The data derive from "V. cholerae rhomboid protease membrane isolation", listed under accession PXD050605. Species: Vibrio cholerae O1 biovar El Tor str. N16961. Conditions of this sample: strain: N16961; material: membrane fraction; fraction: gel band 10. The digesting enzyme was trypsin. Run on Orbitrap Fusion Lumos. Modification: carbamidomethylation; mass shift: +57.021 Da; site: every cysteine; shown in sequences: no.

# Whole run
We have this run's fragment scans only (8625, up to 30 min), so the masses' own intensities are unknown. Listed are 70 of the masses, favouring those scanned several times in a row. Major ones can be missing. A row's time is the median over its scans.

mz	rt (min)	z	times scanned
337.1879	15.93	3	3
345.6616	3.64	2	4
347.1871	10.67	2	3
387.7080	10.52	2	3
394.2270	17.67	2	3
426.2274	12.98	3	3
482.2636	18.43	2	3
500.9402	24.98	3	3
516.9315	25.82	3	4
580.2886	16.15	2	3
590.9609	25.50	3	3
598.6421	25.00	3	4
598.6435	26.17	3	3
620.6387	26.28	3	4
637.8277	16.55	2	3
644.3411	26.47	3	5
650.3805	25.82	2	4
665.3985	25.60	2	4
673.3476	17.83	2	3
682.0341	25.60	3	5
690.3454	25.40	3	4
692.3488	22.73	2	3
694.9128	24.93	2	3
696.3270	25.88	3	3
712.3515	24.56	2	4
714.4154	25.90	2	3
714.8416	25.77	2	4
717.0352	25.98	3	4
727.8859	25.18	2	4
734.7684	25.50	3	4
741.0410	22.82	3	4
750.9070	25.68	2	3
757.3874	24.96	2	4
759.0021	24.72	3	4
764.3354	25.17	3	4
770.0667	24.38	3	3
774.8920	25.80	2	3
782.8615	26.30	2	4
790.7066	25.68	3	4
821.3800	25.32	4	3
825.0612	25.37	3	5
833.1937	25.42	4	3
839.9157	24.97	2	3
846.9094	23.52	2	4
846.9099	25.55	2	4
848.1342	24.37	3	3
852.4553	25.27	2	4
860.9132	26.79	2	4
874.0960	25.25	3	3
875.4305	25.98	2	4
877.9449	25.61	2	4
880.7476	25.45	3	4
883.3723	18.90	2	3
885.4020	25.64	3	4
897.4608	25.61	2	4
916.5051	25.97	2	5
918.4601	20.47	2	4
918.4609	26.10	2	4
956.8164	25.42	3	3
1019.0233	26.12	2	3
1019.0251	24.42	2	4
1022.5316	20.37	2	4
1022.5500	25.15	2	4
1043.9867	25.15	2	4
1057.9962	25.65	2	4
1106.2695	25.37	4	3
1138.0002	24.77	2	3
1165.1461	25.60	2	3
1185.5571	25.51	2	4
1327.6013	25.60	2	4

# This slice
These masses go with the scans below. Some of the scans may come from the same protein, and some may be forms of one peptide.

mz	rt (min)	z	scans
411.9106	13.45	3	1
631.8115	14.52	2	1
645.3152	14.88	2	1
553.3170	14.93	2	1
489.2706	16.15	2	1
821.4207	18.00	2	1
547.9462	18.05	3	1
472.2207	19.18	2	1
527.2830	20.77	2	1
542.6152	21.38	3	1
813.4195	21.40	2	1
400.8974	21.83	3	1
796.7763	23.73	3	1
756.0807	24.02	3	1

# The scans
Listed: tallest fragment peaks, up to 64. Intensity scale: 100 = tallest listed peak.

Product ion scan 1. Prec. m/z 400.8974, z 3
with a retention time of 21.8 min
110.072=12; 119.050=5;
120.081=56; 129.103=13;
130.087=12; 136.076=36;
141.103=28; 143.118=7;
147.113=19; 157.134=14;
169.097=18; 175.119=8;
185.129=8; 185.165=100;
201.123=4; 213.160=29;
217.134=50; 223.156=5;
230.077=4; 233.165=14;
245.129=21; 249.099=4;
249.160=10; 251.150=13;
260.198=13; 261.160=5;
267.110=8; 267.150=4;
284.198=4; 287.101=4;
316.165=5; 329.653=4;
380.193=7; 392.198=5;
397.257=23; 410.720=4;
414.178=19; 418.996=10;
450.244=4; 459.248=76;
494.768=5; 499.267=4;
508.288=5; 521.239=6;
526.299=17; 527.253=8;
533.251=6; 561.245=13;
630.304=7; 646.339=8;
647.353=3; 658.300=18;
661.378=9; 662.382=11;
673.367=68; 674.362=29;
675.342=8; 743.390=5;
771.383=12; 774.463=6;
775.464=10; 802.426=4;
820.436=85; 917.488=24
Matches:
1. VIAPFFEHLK - 99%
Source protein: Bacteriocin production protein (VC_1003, Q9KTA0)
Assigned peaks:
110.072=12 imm(H); 119.050=5 unassigned;
120.081=56 imm(F); 129.103=13 y_1-18;
130.087=12 y_1-17; 136.076=36 unassigned;
141.103=28 internal AP-28; 143.118=7 unassigned;
147.113=19 y_1; 157.134=14 internal IA-28;
169.097=18 internal AP; 175.119=8 unassigned;
185.129=8 internal IA; 185.165=100 a_2;
201.123=4 unassigned; 213.160=29 b_2;
217.134=50 internal PF-28; 223.156=5 internal HL-28;
230.077=4 unassigned; 233.165=14 unassigned;
245.129=21 internal PF; 249.099=4 internal EH-18;
249.160=10 unassigned; 251.150=13 internal HL;
260.198=13 y_2; 261.160=5 unassigned;
267.110=8 internal EH; 267.150=4 unassigned;
284.198=4 b_3; 287.101=4 unassigned;
316.165=5 internal APF; 329.653=4 unassigned;
380.193=7 internal EHL; 392.198=5 internal PFF;
397.257=23 y_3; 410.720=4 y_6^2;
414.178=19 internal FEH; 418.996=10 unassigned;
450.244=4 y_7-18^2; 459.248=76 y_7^2;
494.768=5 y_8^2; 499.267=4 unassigned;
508.288=5 y_4-18; 521.239=6 internal PFFE;
526.299=17 y_4; 527.253=8 unassigned;
533.251=6 unassigned; 561.245=13 internal FFEH;
630.304=7 unassigned; 646.339=8 unassigned;
647.353=3 unassigned; 658.300=18 internal PFFEH;
661.378=9 unassigned; 662.382=11 unassigned;
673.367=68 y_5; 674.362=29 unassigned;
675.342=8 unassigned; 743.390=5 unassigned;
771.383=12 internal PFFEHL; 774.463=6 unassigned;
775.464=10 unassigned; 802.426=4 y_6-18;
820.436=85 y_6; 917.488=24 y_7

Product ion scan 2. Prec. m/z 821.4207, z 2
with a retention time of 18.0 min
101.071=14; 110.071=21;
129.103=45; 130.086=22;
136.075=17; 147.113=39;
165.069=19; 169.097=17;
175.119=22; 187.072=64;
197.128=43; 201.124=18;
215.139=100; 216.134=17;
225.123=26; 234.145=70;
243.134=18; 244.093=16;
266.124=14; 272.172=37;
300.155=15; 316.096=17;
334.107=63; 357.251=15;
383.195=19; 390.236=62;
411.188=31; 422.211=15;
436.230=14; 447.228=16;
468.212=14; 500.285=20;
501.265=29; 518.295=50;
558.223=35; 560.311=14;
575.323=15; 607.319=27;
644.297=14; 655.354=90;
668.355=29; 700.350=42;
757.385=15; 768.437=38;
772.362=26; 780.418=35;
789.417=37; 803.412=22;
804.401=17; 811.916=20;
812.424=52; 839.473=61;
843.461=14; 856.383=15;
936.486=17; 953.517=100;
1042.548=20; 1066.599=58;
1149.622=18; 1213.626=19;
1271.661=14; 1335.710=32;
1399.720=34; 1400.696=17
Matches:
1. EIGEM[+15.9949]LNALHQGVSK - 99%
Source protein: Methyl-accepting chemotaxis protein (VC_0216, Q9KVD0)
Assigned peaks:
101.071=14 imm(Q); 110.071=21 imm(H);
129.103=45 y_1-18; 130.086=22 y_1-17;
136.075=17 unassigned; 147.113=39 y_1;
165.069=19 unassigned; 169.097=17 unassigned;
175.119=22 unassigned; 187.072=64 internal GE;
197.128=43 unassigned; 201.124=18 unassigned;
215.139=100 a_2; 216.134=17 y_2-18;
225.123=26 b_2-18; 234.145=70 y_2;
243.134=18 b_2; 244.093=16 unassigned;
266.124=14 internal HQ; 272.172=37 unassigned;
300.155=15 b_3; 316.096=17 internal GEM[+15.9949]-18;
334.107=63 internal GEM[+15.9949]; 357.251=15 unassigned;
383.195=19 unassigned; 390.236=62 y_4;
411.188=31 b_4-18; 422.211=15 unassigned;
436.230=14 internal NALH; 447.228=16 unassigned;
468.212=14 unassigned; 500.285=20 y_5-18;
501.265=29 y_5-17; 518.295=50 y_5;
558.223=35 b_5-18; 560.311=14 unassigned;
575.323=15 y_11-64^2; 607.319=27 y_11^2;
644.297=14 unassigned; 655.354=90 y_6;
668.355=29 y_13-64^2; 700.350=42 y_13^2;
757.385=15 unassigned; 768.437=38 y_7;
772.362=26 unassigned; 780.418=35 unassigned;
789.417=37 precursor-64^2; 803.412=22 unassigned;
804.401=17 unassigned; 811.916=20 unassigned;
812.424=52 unassigned; 839.473=61 y_8;
843.461=14 unassigned; 856.383=15 b_8-18;
936.486=17 y_9-17; 953.517=100 y_9;
1042.548=20 unassigned; 1066.599=58 y_10;
1149.622=18 unassigned; 1213.626=19 y_11;
1271.661=14 unassigned; 1335.710=32 y_13-64;
1399.720=34 unassigned; 1400.696=17 unassigned

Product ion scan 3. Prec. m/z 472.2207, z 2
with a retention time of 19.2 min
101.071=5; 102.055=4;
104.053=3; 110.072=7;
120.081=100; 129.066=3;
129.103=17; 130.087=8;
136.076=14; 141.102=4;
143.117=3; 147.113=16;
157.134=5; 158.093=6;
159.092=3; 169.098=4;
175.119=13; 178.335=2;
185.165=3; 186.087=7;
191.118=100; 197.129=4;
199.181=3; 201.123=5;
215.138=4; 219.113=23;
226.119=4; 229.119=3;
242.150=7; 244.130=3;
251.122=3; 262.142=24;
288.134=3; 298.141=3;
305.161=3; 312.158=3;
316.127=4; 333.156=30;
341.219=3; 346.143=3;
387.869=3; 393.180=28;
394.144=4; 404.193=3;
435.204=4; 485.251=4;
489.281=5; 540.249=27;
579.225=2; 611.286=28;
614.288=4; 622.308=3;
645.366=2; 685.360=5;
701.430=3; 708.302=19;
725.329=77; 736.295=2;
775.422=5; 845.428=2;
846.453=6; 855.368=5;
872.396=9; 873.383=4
Matches:
1. AFNAFMDK - 99%
Source protein: Methyl-accepting chemotaxis protein (VC_0216, Q9KVD0)
Assigned peaks:
101.071=5 unassigned; 102.055=4 unassigned;
104.053=3 imm(M); 110.072=7 unassigned;
120.081=100 imm(F); 129.066=3 unassigned;
129.103=17 y_1-18; 130.087=8 y_1-17;
136.076=14 unassigned; 141.102=4 unassigned;
143.117=3 unassigned; 147.113=16 y_1;
157.134=5 unassigned; 158.093=6 internal NA-28;
159.092=3 unassigned; 169.098=4 unassigned;
175.119=13 unassigned; 178.335=2 unassigned;
185.165=3 unassigned; 186.087=7 internal NA;
191.118=100 a_2; 197.129=4 unassigned;
199.181=3 unassigned; 201.123=5 unassigned;
215.138=4 unassigned; 219.113=23 b_2;
226.119=4 unassigned; 229.119=3 unassigned;
242.150=7 unassigned; 244.130=3 y_2-18;
251.122=3 unassigned; 262.142=24 y_2;
288.134=3 unassigned; 298.141=3 unassigned;
305.161=3 a_3; 312.158=3 unassigned;
316.127=4 b_3-17; 333.156=30 b_3;
341.219=3 unassigned; 346.143=3 unassigned;
387.869=3 unassigned; 393.180=28 y_3;
394.144=4 internal FMD; 404.193=3 b_4;
435.204=4 unassigned; 485.251=4 unassigned;
489.281=5 unassigned; 540.249=27 y_4;
579.225=2 unassigned; 611.286=28 y_5;
614.288=4 unassigned; 622.308=3 unassigned;
645.366=2 unassigned; 685.360=5 unassigned;
701.430=3 unassigned; 708.302=19 y_6-17;
725.329=77 y_6; 736.295=2 unassigned;
775.422=5 unassigned; 845.428=2 unassigned;
846.453=6 unassigned; 855.368=5 y_7-17;
872.396=9 y_7; 873.383=4 unassigned

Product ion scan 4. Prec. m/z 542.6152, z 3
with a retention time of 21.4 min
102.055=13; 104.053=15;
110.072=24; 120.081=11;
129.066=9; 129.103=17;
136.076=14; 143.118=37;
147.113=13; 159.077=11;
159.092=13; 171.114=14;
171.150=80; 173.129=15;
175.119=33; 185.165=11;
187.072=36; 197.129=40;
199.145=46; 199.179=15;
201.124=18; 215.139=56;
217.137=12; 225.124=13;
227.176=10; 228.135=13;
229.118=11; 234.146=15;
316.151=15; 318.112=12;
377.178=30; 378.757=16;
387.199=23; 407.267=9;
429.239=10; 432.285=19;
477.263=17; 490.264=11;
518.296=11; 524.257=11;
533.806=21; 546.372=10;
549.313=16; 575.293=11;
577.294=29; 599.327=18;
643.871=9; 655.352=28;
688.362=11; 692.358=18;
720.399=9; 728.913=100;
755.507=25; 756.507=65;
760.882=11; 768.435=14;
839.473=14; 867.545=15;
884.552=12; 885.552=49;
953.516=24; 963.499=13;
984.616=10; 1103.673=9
Relative to scan 2, this peptide measures about 16.00 Da lighter. Recurring here: scan 2's y_1, y_2, y_5, y_6, y_7, y_8 and y_9. Moved by the same mass, divided by the ion's charge: that scan's y_11^2 to 599.327, y_13^2 to 692.358.
Matches:
1. EIGEMLNALHQGVSK - 99%
Source protein: Methyl-accepting chemotaxis protein (VC_0216, Q9KVD0)
Assigned peaks:
102.055=13 a_1; 104.053=15 imm(M);
110.072=24 imm(H); 120.081=11 unassigned;
129.066=9 unassigned; 129.103=17 y_1-18;
136.076=14 unassigned; 143.118=37 unassigned;
147.113=13 y_1; 159.077=11 unassigned;
159.092=13 unassigned; 171.114=14 unassigned;
171.150=80 unassigned; 173.129=15 unassigned;
175.119=33 unassigned; 185.165=11 unassigned;
187.072=36 unassigned; 197.129=40 unassigned;
199.145=46 unassigned; 199.179=15 unassigned;
201.124=18 unassigned; 215.139=56 a_2;
217.137=12 unassigned; 225.124=13 b_2-18;
227.176=10 unassigned; 228.135=13 unassigned;
229.118=11 unassigned; 234.146=15 y_2;
316.151=15 unassigned; 318.112=12 internal GEM;
377.178=30 unassigned; 378.757=16 unassigned;
387.199=23 unassigned; 407.267=9 unassigned;
429.239=10 unassigned; 432.285=19 unassigned;
477.263=17 y_9^2; 490.264=11 unassigned;
518.296=11 y_5; 524.257=11 unassigned;
533.806=21 y_10^2; 546.372=10 unassigned;
549.313=16 unassigned; 575.293=11 unassigned;
577.294=29 unassigned; 599.327=18 y_11^2;
643.871=9 unassigned; 655.352=28 y_6;
688.362=11 unassigned; 692.358=18 y_13^2;
720.399=9 unassigned; 728.913=100 unassigned;
755.507=25 unassigned; 756.507=65 unassigned;
760.882=11 unassigned; 768.435=14 y_7;
839.473=14 y_8; 867.545=15 unassigned;
884.552=12 unassigned; 885.552=49 unassigned;
953.516=24 y_9; 963.499=13 unassigned;
984.616=10 unassigned; 1103.673=9 unassigned

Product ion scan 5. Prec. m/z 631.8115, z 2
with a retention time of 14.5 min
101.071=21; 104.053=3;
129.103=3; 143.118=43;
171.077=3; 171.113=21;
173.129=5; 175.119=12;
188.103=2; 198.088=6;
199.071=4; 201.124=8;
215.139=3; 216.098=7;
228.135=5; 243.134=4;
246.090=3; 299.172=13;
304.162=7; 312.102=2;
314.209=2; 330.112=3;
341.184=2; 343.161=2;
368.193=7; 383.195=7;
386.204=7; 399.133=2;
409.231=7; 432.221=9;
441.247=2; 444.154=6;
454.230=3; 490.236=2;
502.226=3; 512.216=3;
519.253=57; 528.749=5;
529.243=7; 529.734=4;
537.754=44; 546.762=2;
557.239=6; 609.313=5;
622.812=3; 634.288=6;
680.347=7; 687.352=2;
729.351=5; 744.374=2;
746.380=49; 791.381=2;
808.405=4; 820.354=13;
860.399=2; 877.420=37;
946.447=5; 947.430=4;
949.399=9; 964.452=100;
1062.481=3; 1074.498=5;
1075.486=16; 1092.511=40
Matches:
1. AVQSMNISQER - 99%
Source protein: Methyl-accepting chemotaxis protein (VC_0216, Q9KVD0)
Assigned peaks:
101.071=21 imm(Q); 104.053=3 imm(M);
129.103=3 unassigned; 143.118=43 a_2;
171.077=3 unassigned; 171.113=21 b_2;
173.129=5 unassigned; 175.119=12 y_1;
188.103=2 internal QS-28; 198.088=6 internal QS-18;
199.071=4 unassigned; 201.124=8 unassigned;
215.139=3 unassigned; 216.098=7 internal QS;
228.135=5 internal VQ; 243.134=4 unassigned;
246.090=3 internal MN; 299.172=13 b_3;
304.162=7 y_2; 312.102=2 unassigned;
314.209=2 unassigned; 330.112=3 unassigned;
341.184=2 unassigned; 343.161=2 unassigned;
368.193=7 b_4-18; 383.195=7 unassigned;
386.204=7 b_4; 399.133=2 unassigned;
409.231=7 unassigned; 432.221=9 y_3;
441.247=2 unassigned; 444.154=6 unassigned;
454.230=3 unassigned; 490.236=2 unassigned;
502.226=3 y_4-17; 512.216=3 unassigned;
519.253=57 y_4; 528.749=5 unassigned;
529.243=7 unassigned; 529.734=4 unassigned;
537.754=44 y_9-18^2; 546.762=2 y_9^2;
557.239=6 unassigned; 609.313=5 unassigned;
622.812=3 precursor-18^2; 634.288=6 unassigned;
680.347=7 unassigned; 687.352=2 unassigned;
729.351=5 y_6-17; 744.374=2 b_7;
746.380=49 y_6; 791.381=2 unassigned;
808.405=4 unassigned; 820.354=13 unassigned;
860.399=2 y_7-17; 877.420=37 y_7;
946.447=5 y_8-18; 947.430=4 y_8-17;
949.399=9 unassigned; 964.452=100 y_8;
1062.481=3 unassigned; 1074.498=5 y_9-18;
1075.486=16 y_9-17; 1092.511=40 y_9
Apparently also in the isolation window: SLLEGEGSSGGGGR/2 at m/z 631.80, with b_2 201.124, b_3 314.209, y_6 490.236, y_8 634.288, y_10 820.354, y_11 949.399, y_12 1062.481

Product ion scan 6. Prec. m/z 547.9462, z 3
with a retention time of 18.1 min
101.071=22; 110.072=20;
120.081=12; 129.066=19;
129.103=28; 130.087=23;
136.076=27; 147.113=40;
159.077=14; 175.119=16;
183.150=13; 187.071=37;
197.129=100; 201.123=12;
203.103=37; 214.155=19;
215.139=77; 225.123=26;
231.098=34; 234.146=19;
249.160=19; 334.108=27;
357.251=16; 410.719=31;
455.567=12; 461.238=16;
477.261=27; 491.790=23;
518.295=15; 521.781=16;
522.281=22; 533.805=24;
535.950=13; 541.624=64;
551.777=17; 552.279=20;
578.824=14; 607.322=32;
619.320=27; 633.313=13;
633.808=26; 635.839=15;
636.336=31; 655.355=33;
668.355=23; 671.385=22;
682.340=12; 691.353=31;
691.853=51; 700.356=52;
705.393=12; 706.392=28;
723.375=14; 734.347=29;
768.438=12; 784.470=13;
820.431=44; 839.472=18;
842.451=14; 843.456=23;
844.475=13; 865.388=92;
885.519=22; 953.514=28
The same neutral mass as scan 2, at another charge and at about the same time. Shared peaks include scan 2's y_2, y_5, y_6, y_7, y_8, y_9, y_11^2 and y_13^2.
Matches:
1. EIGEM[+15.9949]LNALHQGVSK - 99%
Source protein: Methyl-accepting chemotaxis protein (VC_0216, Q9KVD0)
Assigned peaks:
101.071=22 imm(Q); 110.072=20 imm(H);
120.081=12 unassigned; 129.066=19 unassigned;
129.103=28 y_1-18; 130.087=23 y_1-17;
136.076=27 unassigned; 147.113=40 y_1;
159.077=14 unassigned; 175.119=16 unassigned;
183.150=13 unassigned; 187.071=37 unassigned;
197.129=100 unassigned; 201.123=12 unassigned;
203.103=37 unassigned; 214.155=19 unassigned;
215.139=77 a_2; 225.123=26 b_2-18;
231.098=34 unassigned; 234.146=19 y_2;
249.160=19 unassigned; 334.108=27 internal GEM[+15.9949];
357.251=16 unassigned; 410.719=31 unassigned;
455.567=12 unassigned; 461.238=16 unassigned;
477.261=27 y_9^2; 491.790=23 unassigned;
518.295=15 y_5; 521.781=16 unassigned;
522.281=22 unassigned; 533.805=24 y_10^2;
535.950=13 unassigned; 541.624=64 unassigned;
551.777=17 unassigned; 552.279=20 unassigned;
578.824=14 unassigned; 607.322=32 y_11^2;
619.320=27 unassigned; 633.313=13 unassigned;
633.808=26 unassigned; 635.839=15 unassigned;
636.336=31 unassigned; 655.355=33 y_6;
668.355=23 y_13-64^2; 671.385=22 unassigned;
682.340=12 unassigned; 691.353=31 y_13-18^2;
691.853=51 y_13-18^2 M+1; 700.356=52 y_13^2;
705.393=12 unassigned; 706.392=28 unassigned;
723.375=14 unassigned; 734.347=29 unassigned;
768.438=12 y_7; 784.470=13 unassigned;
820.431=44 unassigned; 839.472=18 y_8;
842.451=14 unassigned; 843.456=23 unassigned;
844.475=13 unassigned; 865.388=92 unassigned;
885.519=22 unassigned; 953.514=28 y_9

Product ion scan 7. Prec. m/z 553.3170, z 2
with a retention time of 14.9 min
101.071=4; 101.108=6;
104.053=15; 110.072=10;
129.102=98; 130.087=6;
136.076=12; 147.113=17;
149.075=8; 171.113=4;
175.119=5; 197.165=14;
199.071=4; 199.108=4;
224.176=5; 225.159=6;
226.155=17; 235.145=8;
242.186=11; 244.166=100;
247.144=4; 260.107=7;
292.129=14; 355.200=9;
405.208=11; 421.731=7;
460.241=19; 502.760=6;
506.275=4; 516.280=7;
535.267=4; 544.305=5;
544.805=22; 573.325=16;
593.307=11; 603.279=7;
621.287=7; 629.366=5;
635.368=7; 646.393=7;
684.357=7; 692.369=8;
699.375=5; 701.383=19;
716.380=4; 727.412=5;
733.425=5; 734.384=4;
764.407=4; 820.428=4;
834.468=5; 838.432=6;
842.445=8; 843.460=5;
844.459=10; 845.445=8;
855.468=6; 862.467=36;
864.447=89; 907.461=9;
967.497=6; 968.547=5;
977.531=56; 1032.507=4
Matches:
1. KLYQISEPK - 99%
Source protein: Periplasmic protein (VC_1322, Q9KSD6)
Assigned peaks:
101.071=4 imm(Q); 101.108=6 a_1;
104.053=15 unassigned; 110.072=10 unassigned;
129.102=98 y_1-18; 130.087=6 y_1-17;
136.076=12 imm(Y); 147.113=17 y_1;
149.075=8 unassigned; 171.113=4 unassigned;
175.119=5 unassigned; 197.165=14 unassigned;
199.071=4 unassigned; 199.108=4 unassigned;
224.176=5 b_2-18; 225.159=6 b_2-17;
226.155=17 y_2-18; 235.145=8 unassigned;
242.186=11 b_2; 244.166=100 y_2;
247.144=4 unassigned; 260.107=7 unassigned;
292.129=14 internal YQ; 355.200=9 y_3-18;
405.208=11 unassigned; 421.731=7 unassigned;
460.241=19 y_4; 502.760=6 unassigned;
506.275=4 unassigned; 516.280=7 b_4-17;
535.267=4 unassigned; 544.305=5 unassigned;
544.805=22 precursor-17^2; 573.325=16 y_5;
593.307=11 unassigned; 603.279=7 unassigned;
621.287=7 unassigned; 629.366=5 b_5-17;
635.368=7 unassigned; 646.393=7 b_5;
684.357=7 y_6-17; 692.369=8 unassigned;
699.375=5 unassigned; 701.383=19 y_6;
716.380=4 unassigned; 727.412=5 unassigned;
733.425=5 b_6; 734.384=4 unassigned;
764.407=4 unassigned; 820.428=4 unassigned;
834.468=5 a_7; 838.432=6 unassigned;
842.445=8 unassigned; 843.460=5 unassigned;
844.459=10 b_7-18; 845.445=8 b_7-17;
855.468=6 unassigned; 862.467=36 b_7;
864.447=89 y_7; 907.461=9 unassigned;
967.497=6 unassigned; 968.547=5 unassigned;
977.531=56 y_8; 1032.507=4 unassigned

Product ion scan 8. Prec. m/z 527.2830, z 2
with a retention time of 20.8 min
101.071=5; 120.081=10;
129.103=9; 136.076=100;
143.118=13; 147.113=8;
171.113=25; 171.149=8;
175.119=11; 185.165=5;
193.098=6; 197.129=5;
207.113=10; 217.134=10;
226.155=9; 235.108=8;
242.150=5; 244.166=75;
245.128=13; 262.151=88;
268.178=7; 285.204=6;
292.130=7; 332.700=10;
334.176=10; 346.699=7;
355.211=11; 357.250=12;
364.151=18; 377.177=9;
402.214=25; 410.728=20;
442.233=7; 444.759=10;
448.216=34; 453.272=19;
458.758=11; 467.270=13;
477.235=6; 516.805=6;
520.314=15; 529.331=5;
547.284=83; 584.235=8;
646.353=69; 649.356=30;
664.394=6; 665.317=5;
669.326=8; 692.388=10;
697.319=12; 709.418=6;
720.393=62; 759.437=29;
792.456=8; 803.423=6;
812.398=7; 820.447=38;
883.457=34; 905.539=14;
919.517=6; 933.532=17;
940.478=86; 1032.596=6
Matches:
1. LGYAEYLPK - 99%
Source protein: Methyl-accepting chemotaxis protein (VC_0216, Q9KVD0)
Assigned peaks:
101.071=5 unassigned; 120.081=10 unassigned;
129.103=9 y_1-18; 136.076=100 imm(Y);
143.118=13 a_2; 147.113=8 y_1;
171.113=25 b_2; 171.149=8 unassigned;
175.119=11 unassigned; 185.165=5 unassigned;
193.098=6 unassigned; 197.129=5 unassigned;
207.113=10 unassigned; 217.134=10 unassigned;
226.155=9 y_2-18; 235.108=8 unassigned;
242.150=5 unassigned; 244.166=75 y_2;
245.128=13 unassigned; 262.151=88 unassigned;
268.178=7 unassigned; 285.204=6 unassigned;
292.130=7 internal GYA; 332.700=10 unassigned;
334.176=10 b_3; 346.699=7 unassigned;
355.211=11 unassigned; 357.250=12 y_3;
364.151=18 internal YAE; 377.177=9 unassigned;
402.214=25 unassigned; 410.728=20 unassigned;
442.233=7 y_7^2; 444.759=10 unassigned;
448.216=34 unassigned; 453.272=19 unassigned;
458.758=11 unassigned; 467.270=13 unassigned;
477.235=6 internal AEYL; 516.805=6 unassigned;
520.314=15 y_4; 529.331=5 unassigned;
547.284=83 unassigned; 584.235=8 unassigned;
646.353=69 unassigned; 649.356=30 y_5;
664.394=6 unassigned; 665.317=5 unassigned;
669.326=8 a_6; 692.388=10 unassigned;
697.319=12 b_6; 709.418=6 unassigned;
720.393=62 y_6; 759.437=29 unassigned;
792.456=8 unassigned; 803.423=6 unassigned;
812.398=7 unassigned; 820.447=38 unassigned;
883.457=34 y_7; 905.539=14 unassigned;
919.517=6 unassigned; 933.532=17 unassigned;
940.478=86 y_8; 1032.596=6 unassigned
Apparently also in the isolation window: KRPFYQIVVADSR/3 at m/z 526.96, with y_1 175.119, y_2 262.151, b_2 285.204, y_3 377.177, y_4 448.216, y_5 547.284, y_6 646.353, b_5 692.388, y_7 759.437, b_6 820.447, b_7 933.532, b_8 1032.596

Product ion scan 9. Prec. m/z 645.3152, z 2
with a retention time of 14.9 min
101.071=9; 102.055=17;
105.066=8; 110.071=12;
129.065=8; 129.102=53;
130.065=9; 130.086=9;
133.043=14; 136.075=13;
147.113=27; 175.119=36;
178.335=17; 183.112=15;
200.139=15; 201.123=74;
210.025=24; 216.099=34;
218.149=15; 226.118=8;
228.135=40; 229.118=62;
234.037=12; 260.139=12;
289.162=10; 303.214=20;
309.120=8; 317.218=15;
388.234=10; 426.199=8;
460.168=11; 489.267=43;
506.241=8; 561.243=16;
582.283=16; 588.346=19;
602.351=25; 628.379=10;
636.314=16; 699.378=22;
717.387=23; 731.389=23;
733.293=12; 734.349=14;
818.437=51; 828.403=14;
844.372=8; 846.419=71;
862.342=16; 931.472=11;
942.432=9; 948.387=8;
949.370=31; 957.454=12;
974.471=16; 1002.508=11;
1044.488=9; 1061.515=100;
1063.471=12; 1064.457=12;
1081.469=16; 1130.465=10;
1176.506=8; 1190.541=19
Matches:
1. VESQDEIGDVAK - 99%
Source protein: Methyl-accepting chemotaxis protein (VC_0216, Q9KVD0)
Assigned peaks:
101.071=9 imm(Q); 102.055=17 imm(E);
105.066=8 unassigned; 110.071=12 unassigned;
129.065=8 unassigned; 129.102=53 y_1-18;
130.065=9 unassigned; 130.086=9 y_1-17;
133.043=14 unassigned; 136.075=13 unassigned;
147.113=27 y_1; 175.119=36 unassigned;
178.335=17 unassigned; 183.112=15 unassigned;
200.139=15 y_2-18; 201.123=74 a_2;
210.025=24 unassigned; 216.099=34 internal SQ;
218.149=15 y_2; 226.118=8 unassigned;
228.135=40 unassigned; 229.118=62 b_2;
234.037=12 unassigned; 260.139=12 unassigned;
289.162=10 unassigned; 303.214=20 unassigned;
309.120=8 unassigned; 317.218=15 y_3;
388.234=10 unassigned; 426.199=8 b_4-18;
460.168=11 internal ESQD; 489.267=43 y_5;
506.241=8 unassigned; 561.243=16 unassigned;
582.283=16 unassigned; 588.346=19 unassigned;
602.351=25 y_6; 628.379=10 unassigned;
636.314=16 precursor-18^2; 699.378=22 unassigned;
717.387=23 unassigned; 731.389=23 y_7;
733.293=12 unassigned; 734.349=14 unassigned;
818.437=51 unassigned; 828.403=14 y_8-18;
844.372=8 unassigned; 846.419=71 y_8;
862.342=16 unassigned; 931.472=11 unassigned;
942.432=9 unassigned; 948.387=8 unassigned;
949.370=31 unassigned; 957.454=12 y_9-17;
974.471=16 y_9; 1002.508=11 unassigned;
1044.488=9 y_10-17; 1061.515=100 y_10;
1063.471=12 unassigned; 1064.457=12 unassigned;
1081.469=16 unassigned; 1130.465=10 unassigned;
1176.506=8 unassigned; 1190.541=19 y_11

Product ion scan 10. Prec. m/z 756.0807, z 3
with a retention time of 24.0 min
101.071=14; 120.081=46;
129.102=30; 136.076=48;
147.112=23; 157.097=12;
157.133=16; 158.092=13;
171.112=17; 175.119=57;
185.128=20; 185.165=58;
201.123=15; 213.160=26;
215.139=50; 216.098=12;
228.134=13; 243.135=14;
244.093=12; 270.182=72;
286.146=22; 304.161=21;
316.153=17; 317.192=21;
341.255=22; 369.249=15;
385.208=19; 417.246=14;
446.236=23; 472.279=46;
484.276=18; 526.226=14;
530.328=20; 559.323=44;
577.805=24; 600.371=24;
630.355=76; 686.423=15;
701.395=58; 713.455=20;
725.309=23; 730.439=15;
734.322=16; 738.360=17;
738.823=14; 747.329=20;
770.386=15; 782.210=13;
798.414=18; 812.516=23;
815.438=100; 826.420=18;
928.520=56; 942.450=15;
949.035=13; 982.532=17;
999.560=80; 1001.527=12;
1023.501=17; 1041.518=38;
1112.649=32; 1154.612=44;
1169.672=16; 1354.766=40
Matches:
1. VIGDIAEQTNLLALNAAIEAAR - 90%
Source protein: Methyl-accepting chemotaxis protein (VC_0216, Q9KVD0)
Assigned peaks:
101.071=14 imm(Q); 120.081=46 unassigned;
129.102=30 unassigned; 136.076=48 unassigned;
147.112=23 unassigned; 157.097=12 unassigned;
157.133=16 internal IA-28; 158.092=13 y_1-17;
171.112=17 internal IG; 175.119=57 y_1;
185.128=20 internal IA; 185.165=58 a_2;
201.123=15 unassigned; 213.160=26 b_2;
215.139=50 internal IE-28; 216.098=12 internal TN;
228.134=13 internal NL; 243.135=14 internal IE;
244.093=12 unassigned; 270.182=72 b_3;
286.146=22 unassigned; 304.161=21 unassigned;
316.153=17 unassigned; 317.192=21 y_3;
341.255=22 unassigned; 369.249=15 unassigned;
385.208=19 b_4; 417.246=14 unassigned;
446.236=23 y_4; 472.279=46 unassigned;
484.276=18 unassigned; 526.226=14 unassigned;
530.328=20 unassigned; 559.323=44 y_5;
577.805=24 unassigned; 600.371=24 unassigned;
630.355=76 y_6; 686.423=15 unassigned;
701.395=58 y_7; 713.455=20 unassigned;
725.309=23 unassigned; 730.439=15 unassigned;
734.322=16 unassigned; 738.360=17 unassigned;
738.823=14 unassigned; 747.329=20 unassigned;
770.386=15 unassigned; 782.210=13 unassigned;
798.414=18 y_8-17; 812.516=23 unassigned;
815.438=100 y_8; 826.420=18 unassigned;
928.520=56 y_9; 942.450=15 unassigned;
949.035=13 unassigned; 982.532=17 y_10-17;
999.560=80 y_10; 1001.527=12 unassigned;
1023.501=17 b_10-18; 1041.518=38 b_10;
1112.649=32 y_11; 1154.612=44 b_11;
1169.672=16 unassigned; 1354.766=40 unassigned
Apparently also in the isolation window: VGLVVDTLIGQEEVVIKPLDK/3 at m/z 755.44, with y_1 147.112, b_2 157.097, b_4 369.249, y_4 472.279, y_5 600.371, y_6 713.455, y_10 1169.672, y_12 1354.766

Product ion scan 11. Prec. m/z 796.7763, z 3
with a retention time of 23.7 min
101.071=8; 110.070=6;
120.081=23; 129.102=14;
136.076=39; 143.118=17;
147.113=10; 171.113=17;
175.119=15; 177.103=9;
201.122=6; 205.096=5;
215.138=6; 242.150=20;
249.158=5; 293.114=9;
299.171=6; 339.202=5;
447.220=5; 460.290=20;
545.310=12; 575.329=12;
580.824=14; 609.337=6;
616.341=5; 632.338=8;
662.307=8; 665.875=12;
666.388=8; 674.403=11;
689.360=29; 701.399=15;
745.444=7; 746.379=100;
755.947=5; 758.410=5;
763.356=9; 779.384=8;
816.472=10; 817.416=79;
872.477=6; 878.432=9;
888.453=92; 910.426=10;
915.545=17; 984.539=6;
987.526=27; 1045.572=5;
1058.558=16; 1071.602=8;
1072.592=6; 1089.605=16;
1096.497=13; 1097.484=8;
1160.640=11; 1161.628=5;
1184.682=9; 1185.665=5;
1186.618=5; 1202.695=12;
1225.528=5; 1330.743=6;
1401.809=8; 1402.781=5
Matches:
1. GIAPLQHVVSSLQAVAAGGGDLTAR - 90%
Source protein: Methyl-accepting chemotaxis protein (VC_0216, Q9KVD0)
Assigned peaks:
101.071=8 imm(Q); 110.070=6 imm(H);
120.081=23 unassigned; 129.102=14 unassigned;
136.076=39 unassigned; 143.118=17 a_2;
147.113=10 unassigned; 171.113=17 b_2;
175.119=15 y_1; 177.103=9 unassigned;
201.122=6 internal SL; 205.096=5 unassigned;
215.138=6 internal LT; 242.150=20 b_3;
249.158=5 unassigned; 293.114=9 unassigned;
299.171=6 internal QAV; 339.202=5 b_4;
447.220=5 unassigned; 460.290=20 y_4;
545.310=12 b_11^2; 575.329=12 internal PLQHV;
580.824=14 unassigned; 609.337=6 unassigned;
616.341=5 unassigned; 632.338=8 y_6;
662.307=8 unassigned; 665.875=12 b_13^2;
666.388=8 unassigned; 674.403=11 internal PLQHVV;
689.360=29 y_7; 701.399=15 b_14^2;
745.444=7 unassigned; 746.379=100 y_8;
755.947=5 unassigned; 758.410=5 unassigned;
763.356=9 unassigned; 779.384=8 unassigned;
816.472=10 b_8; 817.416=79 y_9;
872.477=6 unassigned; 878.432=9 unassigned;
888.453=92 y_10; 910.426=10 unassigned;
915.545=17 b_9; 984.539=6 unassigned;
987.526=27 y_11; 1045.572=5 unassigned;
1058.558=16 y_12; 1071.602=8 b_11-18;
1072.592=6 b_11-17; 1089.605=16 b_11;
1096.497=13 unassigned; 1097.484=8 unassigned;
1160.640=11 unassigned; 1161.628=5 unassigned;
1184.682=9 b_12-18; 1185.665=5 b_12-17;
1186.618=5 y_13; 1202.695=12 b_12;
1225.528=5 unassigned; 1330.743=6 b_13;
1401.809=8 unassigned; 1402.781=5 unassigned

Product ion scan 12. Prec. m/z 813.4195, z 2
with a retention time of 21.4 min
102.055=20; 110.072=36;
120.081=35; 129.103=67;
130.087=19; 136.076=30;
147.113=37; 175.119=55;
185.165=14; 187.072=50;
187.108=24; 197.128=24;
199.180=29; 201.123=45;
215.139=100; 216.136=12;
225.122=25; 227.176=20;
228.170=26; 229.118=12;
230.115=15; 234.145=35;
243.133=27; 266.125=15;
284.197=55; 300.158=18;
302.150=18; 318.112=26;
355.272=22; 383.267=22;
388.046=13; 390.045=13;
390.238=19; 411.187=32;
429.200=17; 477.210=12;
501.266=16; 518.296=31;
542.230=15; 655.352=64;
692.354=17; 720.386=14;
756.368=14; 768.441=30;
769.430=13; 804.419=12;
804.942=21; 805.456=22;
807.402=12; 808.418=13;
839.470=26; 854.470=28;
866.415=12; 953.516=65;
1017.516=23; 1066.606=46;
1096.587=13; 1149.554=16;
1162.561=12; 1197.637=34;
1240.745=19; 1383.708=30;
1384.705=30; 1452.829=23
Same neutral mass as scan 4, in a different charge state and at about the same time. Shared peaks include scan 4's y_1, y_2, y_5, y_6, y_7, y_8, y_9 and y_13^2.
Matches:
1. EIGEMLNALHQGVSK - 99%
Source protein: Methyl-accepting chemotaxis protein (VC_0216, Q9KVD0)
Assigned peaks:
102.055=20 a_1; 110.072=36 imm(H);
120.081=35 unassigned; 129.103=67 y_1-18;
130.087=19 y_1-17; 136.076=30 unassigned;
147.113=37 y_1; 175.119=55 unassigned;
185.165=14 unassigned; 187.072=50 internal GE;
187.108=24 internal VS; 197.128=24 unassigned;
199.180=29 unassigned; 201.123=45 unassigned;
215.139=100 a_2; 216.136=12 y_2-18;
225.122=25 b_2-18; 227.176=20 unassigned;
228.170=26 unassigned; 229.118=12 unassigned;
230.115=15 unassigned; 234.145=35 y_2;
243.133=27 b_2; 266.125=15 internal HQ;
284.197=55 unassigned; 300.158=18 b_3;
302.150=18 unassigned; 318.112=26 internal GEM;
355.272=22 unassigned; 383.267=22 unassigned;
388.046=13 unassigned; 390.045=13 unassigned;
390.238=19 y_4; 411.187=32 b_4-18;
429.200=17 b_4; 477.210=12 unassigned;
501.266=16 y_5-17; 518.296=31 y_5;
542.230=15 b_5-18; 655.352=64 y_6;
692.354=17 y_13^2; 720.386=14 unassigned;
756.368=14 unassigned; 768.441=30 y_7;
769.430=13 unassigned; 804.419=12 precursor-18^2;
804.942=21 unassigned; 805.456=22 unassigned;
807.402=12 unassigned; 808.418=13 unassigned;
839.470=26 y_8; 854.470=28 unassigned;
866.415=12 unassigned; 953.516=65 y_9;
1017.516=23 unassigned; 1066.606=46 y_10;
1096.587=13 unassigned; 1149.554=16 unassigned;
1162.561=12 unassigned; 1197.637=34 y_11;
1240.745=19 unassigned; 1383.708=30 y_13;
1384.705=30 y_13 M+1; 1452.829=23 unassigned

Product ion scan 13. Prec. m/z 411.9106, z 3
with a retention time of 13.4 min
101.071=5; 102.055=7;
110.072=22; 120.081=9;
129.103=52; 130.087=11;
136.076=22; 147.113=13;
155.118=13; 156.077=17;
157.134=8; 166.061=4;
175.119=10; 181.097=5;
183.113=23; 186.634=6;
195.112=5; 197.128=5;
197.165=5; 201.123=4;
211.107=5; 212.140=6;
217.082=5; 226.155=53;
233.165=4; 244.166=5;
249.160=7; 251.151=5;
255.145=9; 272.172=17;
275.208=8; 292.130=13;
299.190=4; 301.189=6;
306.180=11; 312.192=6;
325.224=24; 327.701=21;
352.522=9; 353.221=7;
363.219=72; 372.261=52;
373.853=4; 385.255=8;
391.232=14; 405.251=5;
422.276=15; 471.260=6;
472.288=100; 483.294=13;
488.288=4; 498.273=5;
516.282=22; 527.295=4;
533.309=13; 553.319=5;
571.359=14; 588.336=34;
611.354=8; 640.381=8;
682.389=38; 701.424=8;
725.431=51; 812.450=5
Compared with scan 7, this peptide measures about 128.09 Da heavier. The peaks in common include scan 7's y_1. Moved by the same mass: scan 7's y_2 to 372.261 (y_3 here), y_4 to 588.336 (y_5 here), y_5 to 701.424 (y_6 here).
Matches:
1. KLYQISEPKK - 99%
Source protein: Periplasmic protein (VC_1322, Q9KSD6)
Assigned peaks:
101.071=5 imm(Q); 102.055=7 imm(E);
110.072=22 unassigned; 120.081=9 unassigned;
129.103=52 y_1-18; 130.087=11 y_1-17;
136.076=22 imm(Y); 147.113=13 y_1;
155.118=13 unassigned; 156.077=17 unassigned;
157.134=8 unassigned; 166.061=4 unassigned;
175.119=10 unassigned; 181.097=5 unassigned;
183.113=23 unassigned; 186.634=6 y_3^2;
195.112=5 unassigned; 197.128=5 unassigned;
197.165=5 unassigned; 201.123=4 unassigned;
211.107=5 unassigned; 212.140=6 unassigned;
217.082=5 unassigned; 226.155=53 unassigned;
233.165=4 unassigned; 244.166=5 unassigned;
249.160=7 unassigned; 251.151=5 unassigned;
255.145=9 unassigned; 272.172=17 unassigned;
275.208=8 y_2; 292.130=13 unassigned;
299.190=4 unassigned; 301.189=6 unassigned;
306.180=11 unassigned; 312.192=6 unassigned;
325.224=24 unassigned; 327.701=21 unassigned;
352.522=9 unassigned; 353.221=7 unassigned;
363.219=72 unassigned; 372.261=52 y_3;
373.853=4 unassigned; 385.255=8 unassigned;
391.232=14 unassigned; 405.251=5 b_3;
422.276=15 unassigned; 471.260=6 b_8-18^2;
472.288=100 unassigned; 483.294=13 y_4-18;
488.288=4 unassigned; 498.273=5 unassigned;
516.282=22 b_4-17; 527.295=4 unassigned;
533.309=13 b_4; 553.319=5 y_9^2;
571.359=14 unassigned; 588.336=34 y_5;
611.354=8 unassigned; 640.381=8 unassigned;
682.389=38 unassigned; 701.424=8 y_6;
725.431=51 unassigned; 812.450=5 y_7-17

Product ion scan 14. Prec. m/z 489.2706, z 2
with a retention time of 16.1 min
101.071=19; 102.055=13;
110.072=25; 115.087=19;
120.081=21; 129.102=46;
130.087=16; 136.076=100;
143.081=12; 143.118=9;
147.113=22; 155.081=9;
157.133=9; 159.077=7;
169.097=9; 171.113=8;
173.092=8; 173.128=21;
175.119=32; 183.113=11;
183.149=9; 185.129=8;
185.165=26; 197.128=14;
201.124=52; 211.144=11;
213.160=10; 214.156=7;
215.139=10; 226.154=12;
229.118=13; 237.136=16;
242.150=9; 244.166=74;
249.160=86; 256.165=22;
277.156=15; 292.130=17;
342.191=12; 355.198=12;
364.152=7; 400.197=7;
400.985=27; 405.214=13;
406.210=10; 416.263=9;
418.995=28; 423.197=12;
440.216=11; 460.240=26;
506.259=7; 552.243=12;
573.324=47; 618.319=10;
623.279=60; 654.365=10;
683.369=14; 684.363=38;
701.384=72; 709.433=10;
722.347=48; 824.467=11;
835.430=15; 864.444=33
Relative to scan 7, the neutral mass is about 128.09 Da lighter. Shared peaks include that scan's y_1, y_2, y_4, y_5, y_6 and y_7.
Matches:
1. LYQISEPK - 99%
Source protein: Periplasmic protein (VC_1322, Q9KSD6)
Assigned peaks:
101.071=19 imm(Q); 102.055=13 imm(E);
110.072=25 unassigned; 115.087=19 unassigned;
120.081=21 unassigned; 129.102=46 y_1-18;
130.087=16 y_1-17; 136.076=100 imm(Y);
143.081=12 unassigned; 143.118=9 unassigned;
147.113=22 y_1; 155.081=9 unassigned;
157.133=9 unassigned; 159.077=7 unassigned;
169.097=9 unassigned; 171.113=8 unassigned;
173.092=8 unassigned; 173.128=21 internal IS-28;
175.119=32 unassigned; 183.113=11 internal IS-18;
183.149=9 unassigned; 185.129=8 unassigned;
185.165=26 unassigned; 197.128=14 unassigned;
201.124=52 internal IS; 211.144=11 unassigned;
213.160=10 unassigned; 214.156=7 internal QI-28;
215.139=10 unassigned; 226.154=12 y_2-18;
229.118=13 unassigned; 237.136=16 unassigned;
242.150=9 internal QI; 244.166=74 y_2;
249.160=86 a_2; 256.165=22 unassigned;
277.156=15 b_2; 292.130=17 internal YQ;
342.191=12 y_6-18^2; 355.198=12 y_3-18;
364.152=7 unassigned; 400.197=7 unassigned;
400.985=27 unassigned; 405.214=13 b_3;
406.210=10 unassigned; 416.263=9 unassigned;
418.995=28 unassigned; 423.197=12 unassigned;
440.216=11 unassigned; 460.240=26 y_4;
506.259=7 unassigned; 552.243=12 unassigned;
573.324=47 y_5; 618.319=10 unassigned;
623.279=60 unassigned; 654.365=10 unassigned;
683.369=14 y_6-18; 684.363=38 y_6-17;
701.384=72 y_6; 709.433=10 unassigned;
722.347=48 unassigned; 824.467=11 unassigned;
835.430=15 unassigned; 864.444=33 y_7

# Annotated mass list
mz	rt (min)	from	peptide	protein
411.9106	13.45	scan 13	KLYQISEPKK	Periplasmic protein (Q9KSD6)
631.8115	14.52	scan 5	AVQSMNISQER	Methyl-accepting chemotaxis protein (Q9KVD0)
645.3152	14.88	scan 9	VESQDEIGDVAK	Methyl-accepting chemotaxis protein (Q9KVD0)
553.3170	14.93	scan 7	KLYQISEPK	Periplasmic protein (Q9KSD6)
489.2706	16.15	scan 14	LYQISEPK	Periplasmic protein (Q9KSD6)
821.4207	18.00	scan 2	EIGEM[+15.9949]LNALHQGVSK	Methyl-accepting chemotaxis protein (Q9KVD0)
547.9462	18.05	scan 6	EIGEM[+15.9949]LNALHQGVSK	Methyl-accepting chemotaxis protein (Q9KVD0)
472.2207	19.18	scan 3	AFNAFMDK	Methyl-accepting chemotaxis protein (Q9KVD0)
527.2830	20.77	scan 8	LGYAEYLPK	Methyl-accepting chemotaxis protein (Q9KVD0)
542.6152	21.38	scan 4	EIGEMLNALHQGVSK	Methyl-accepting chemotaxis protein (Q9KVD0)
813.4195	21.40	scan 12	EIGEMLNALHQGVSK	Methyl-accepting chemotaxis protein (Q9KVD0)
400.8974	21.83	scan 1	VIAPFFEHLK	Bacteriocin production protein (Q9KTA0)
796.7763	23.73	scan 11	GIAPLQHVVSSLQAVAAGGGDLTAR	Methyl-accepting chemotaxis protein (Q9KVD0)
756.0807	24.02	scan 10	VIGDIAEQTNLLALNAAIEAAR	Methyl-accepting chemotaxis protein (Q9KVD0)

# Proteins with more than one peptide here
- Scans 2, 3, 4, 5, 6, 8, 9, 10, 11 and 12: 7 peptides of Methyl-accepting chemotaxis protein (VC_0216, Q9KVD0). These scans cover residues 169-177, 235-259, 262-281, 400-421 and 449-474 of its 564 residues.
- Scans 7, 13 and 14: 3 peptides of Periplasmic protein (VC_1322, Q9KSD6). These scans cover residues 62-71 of its 71 residues.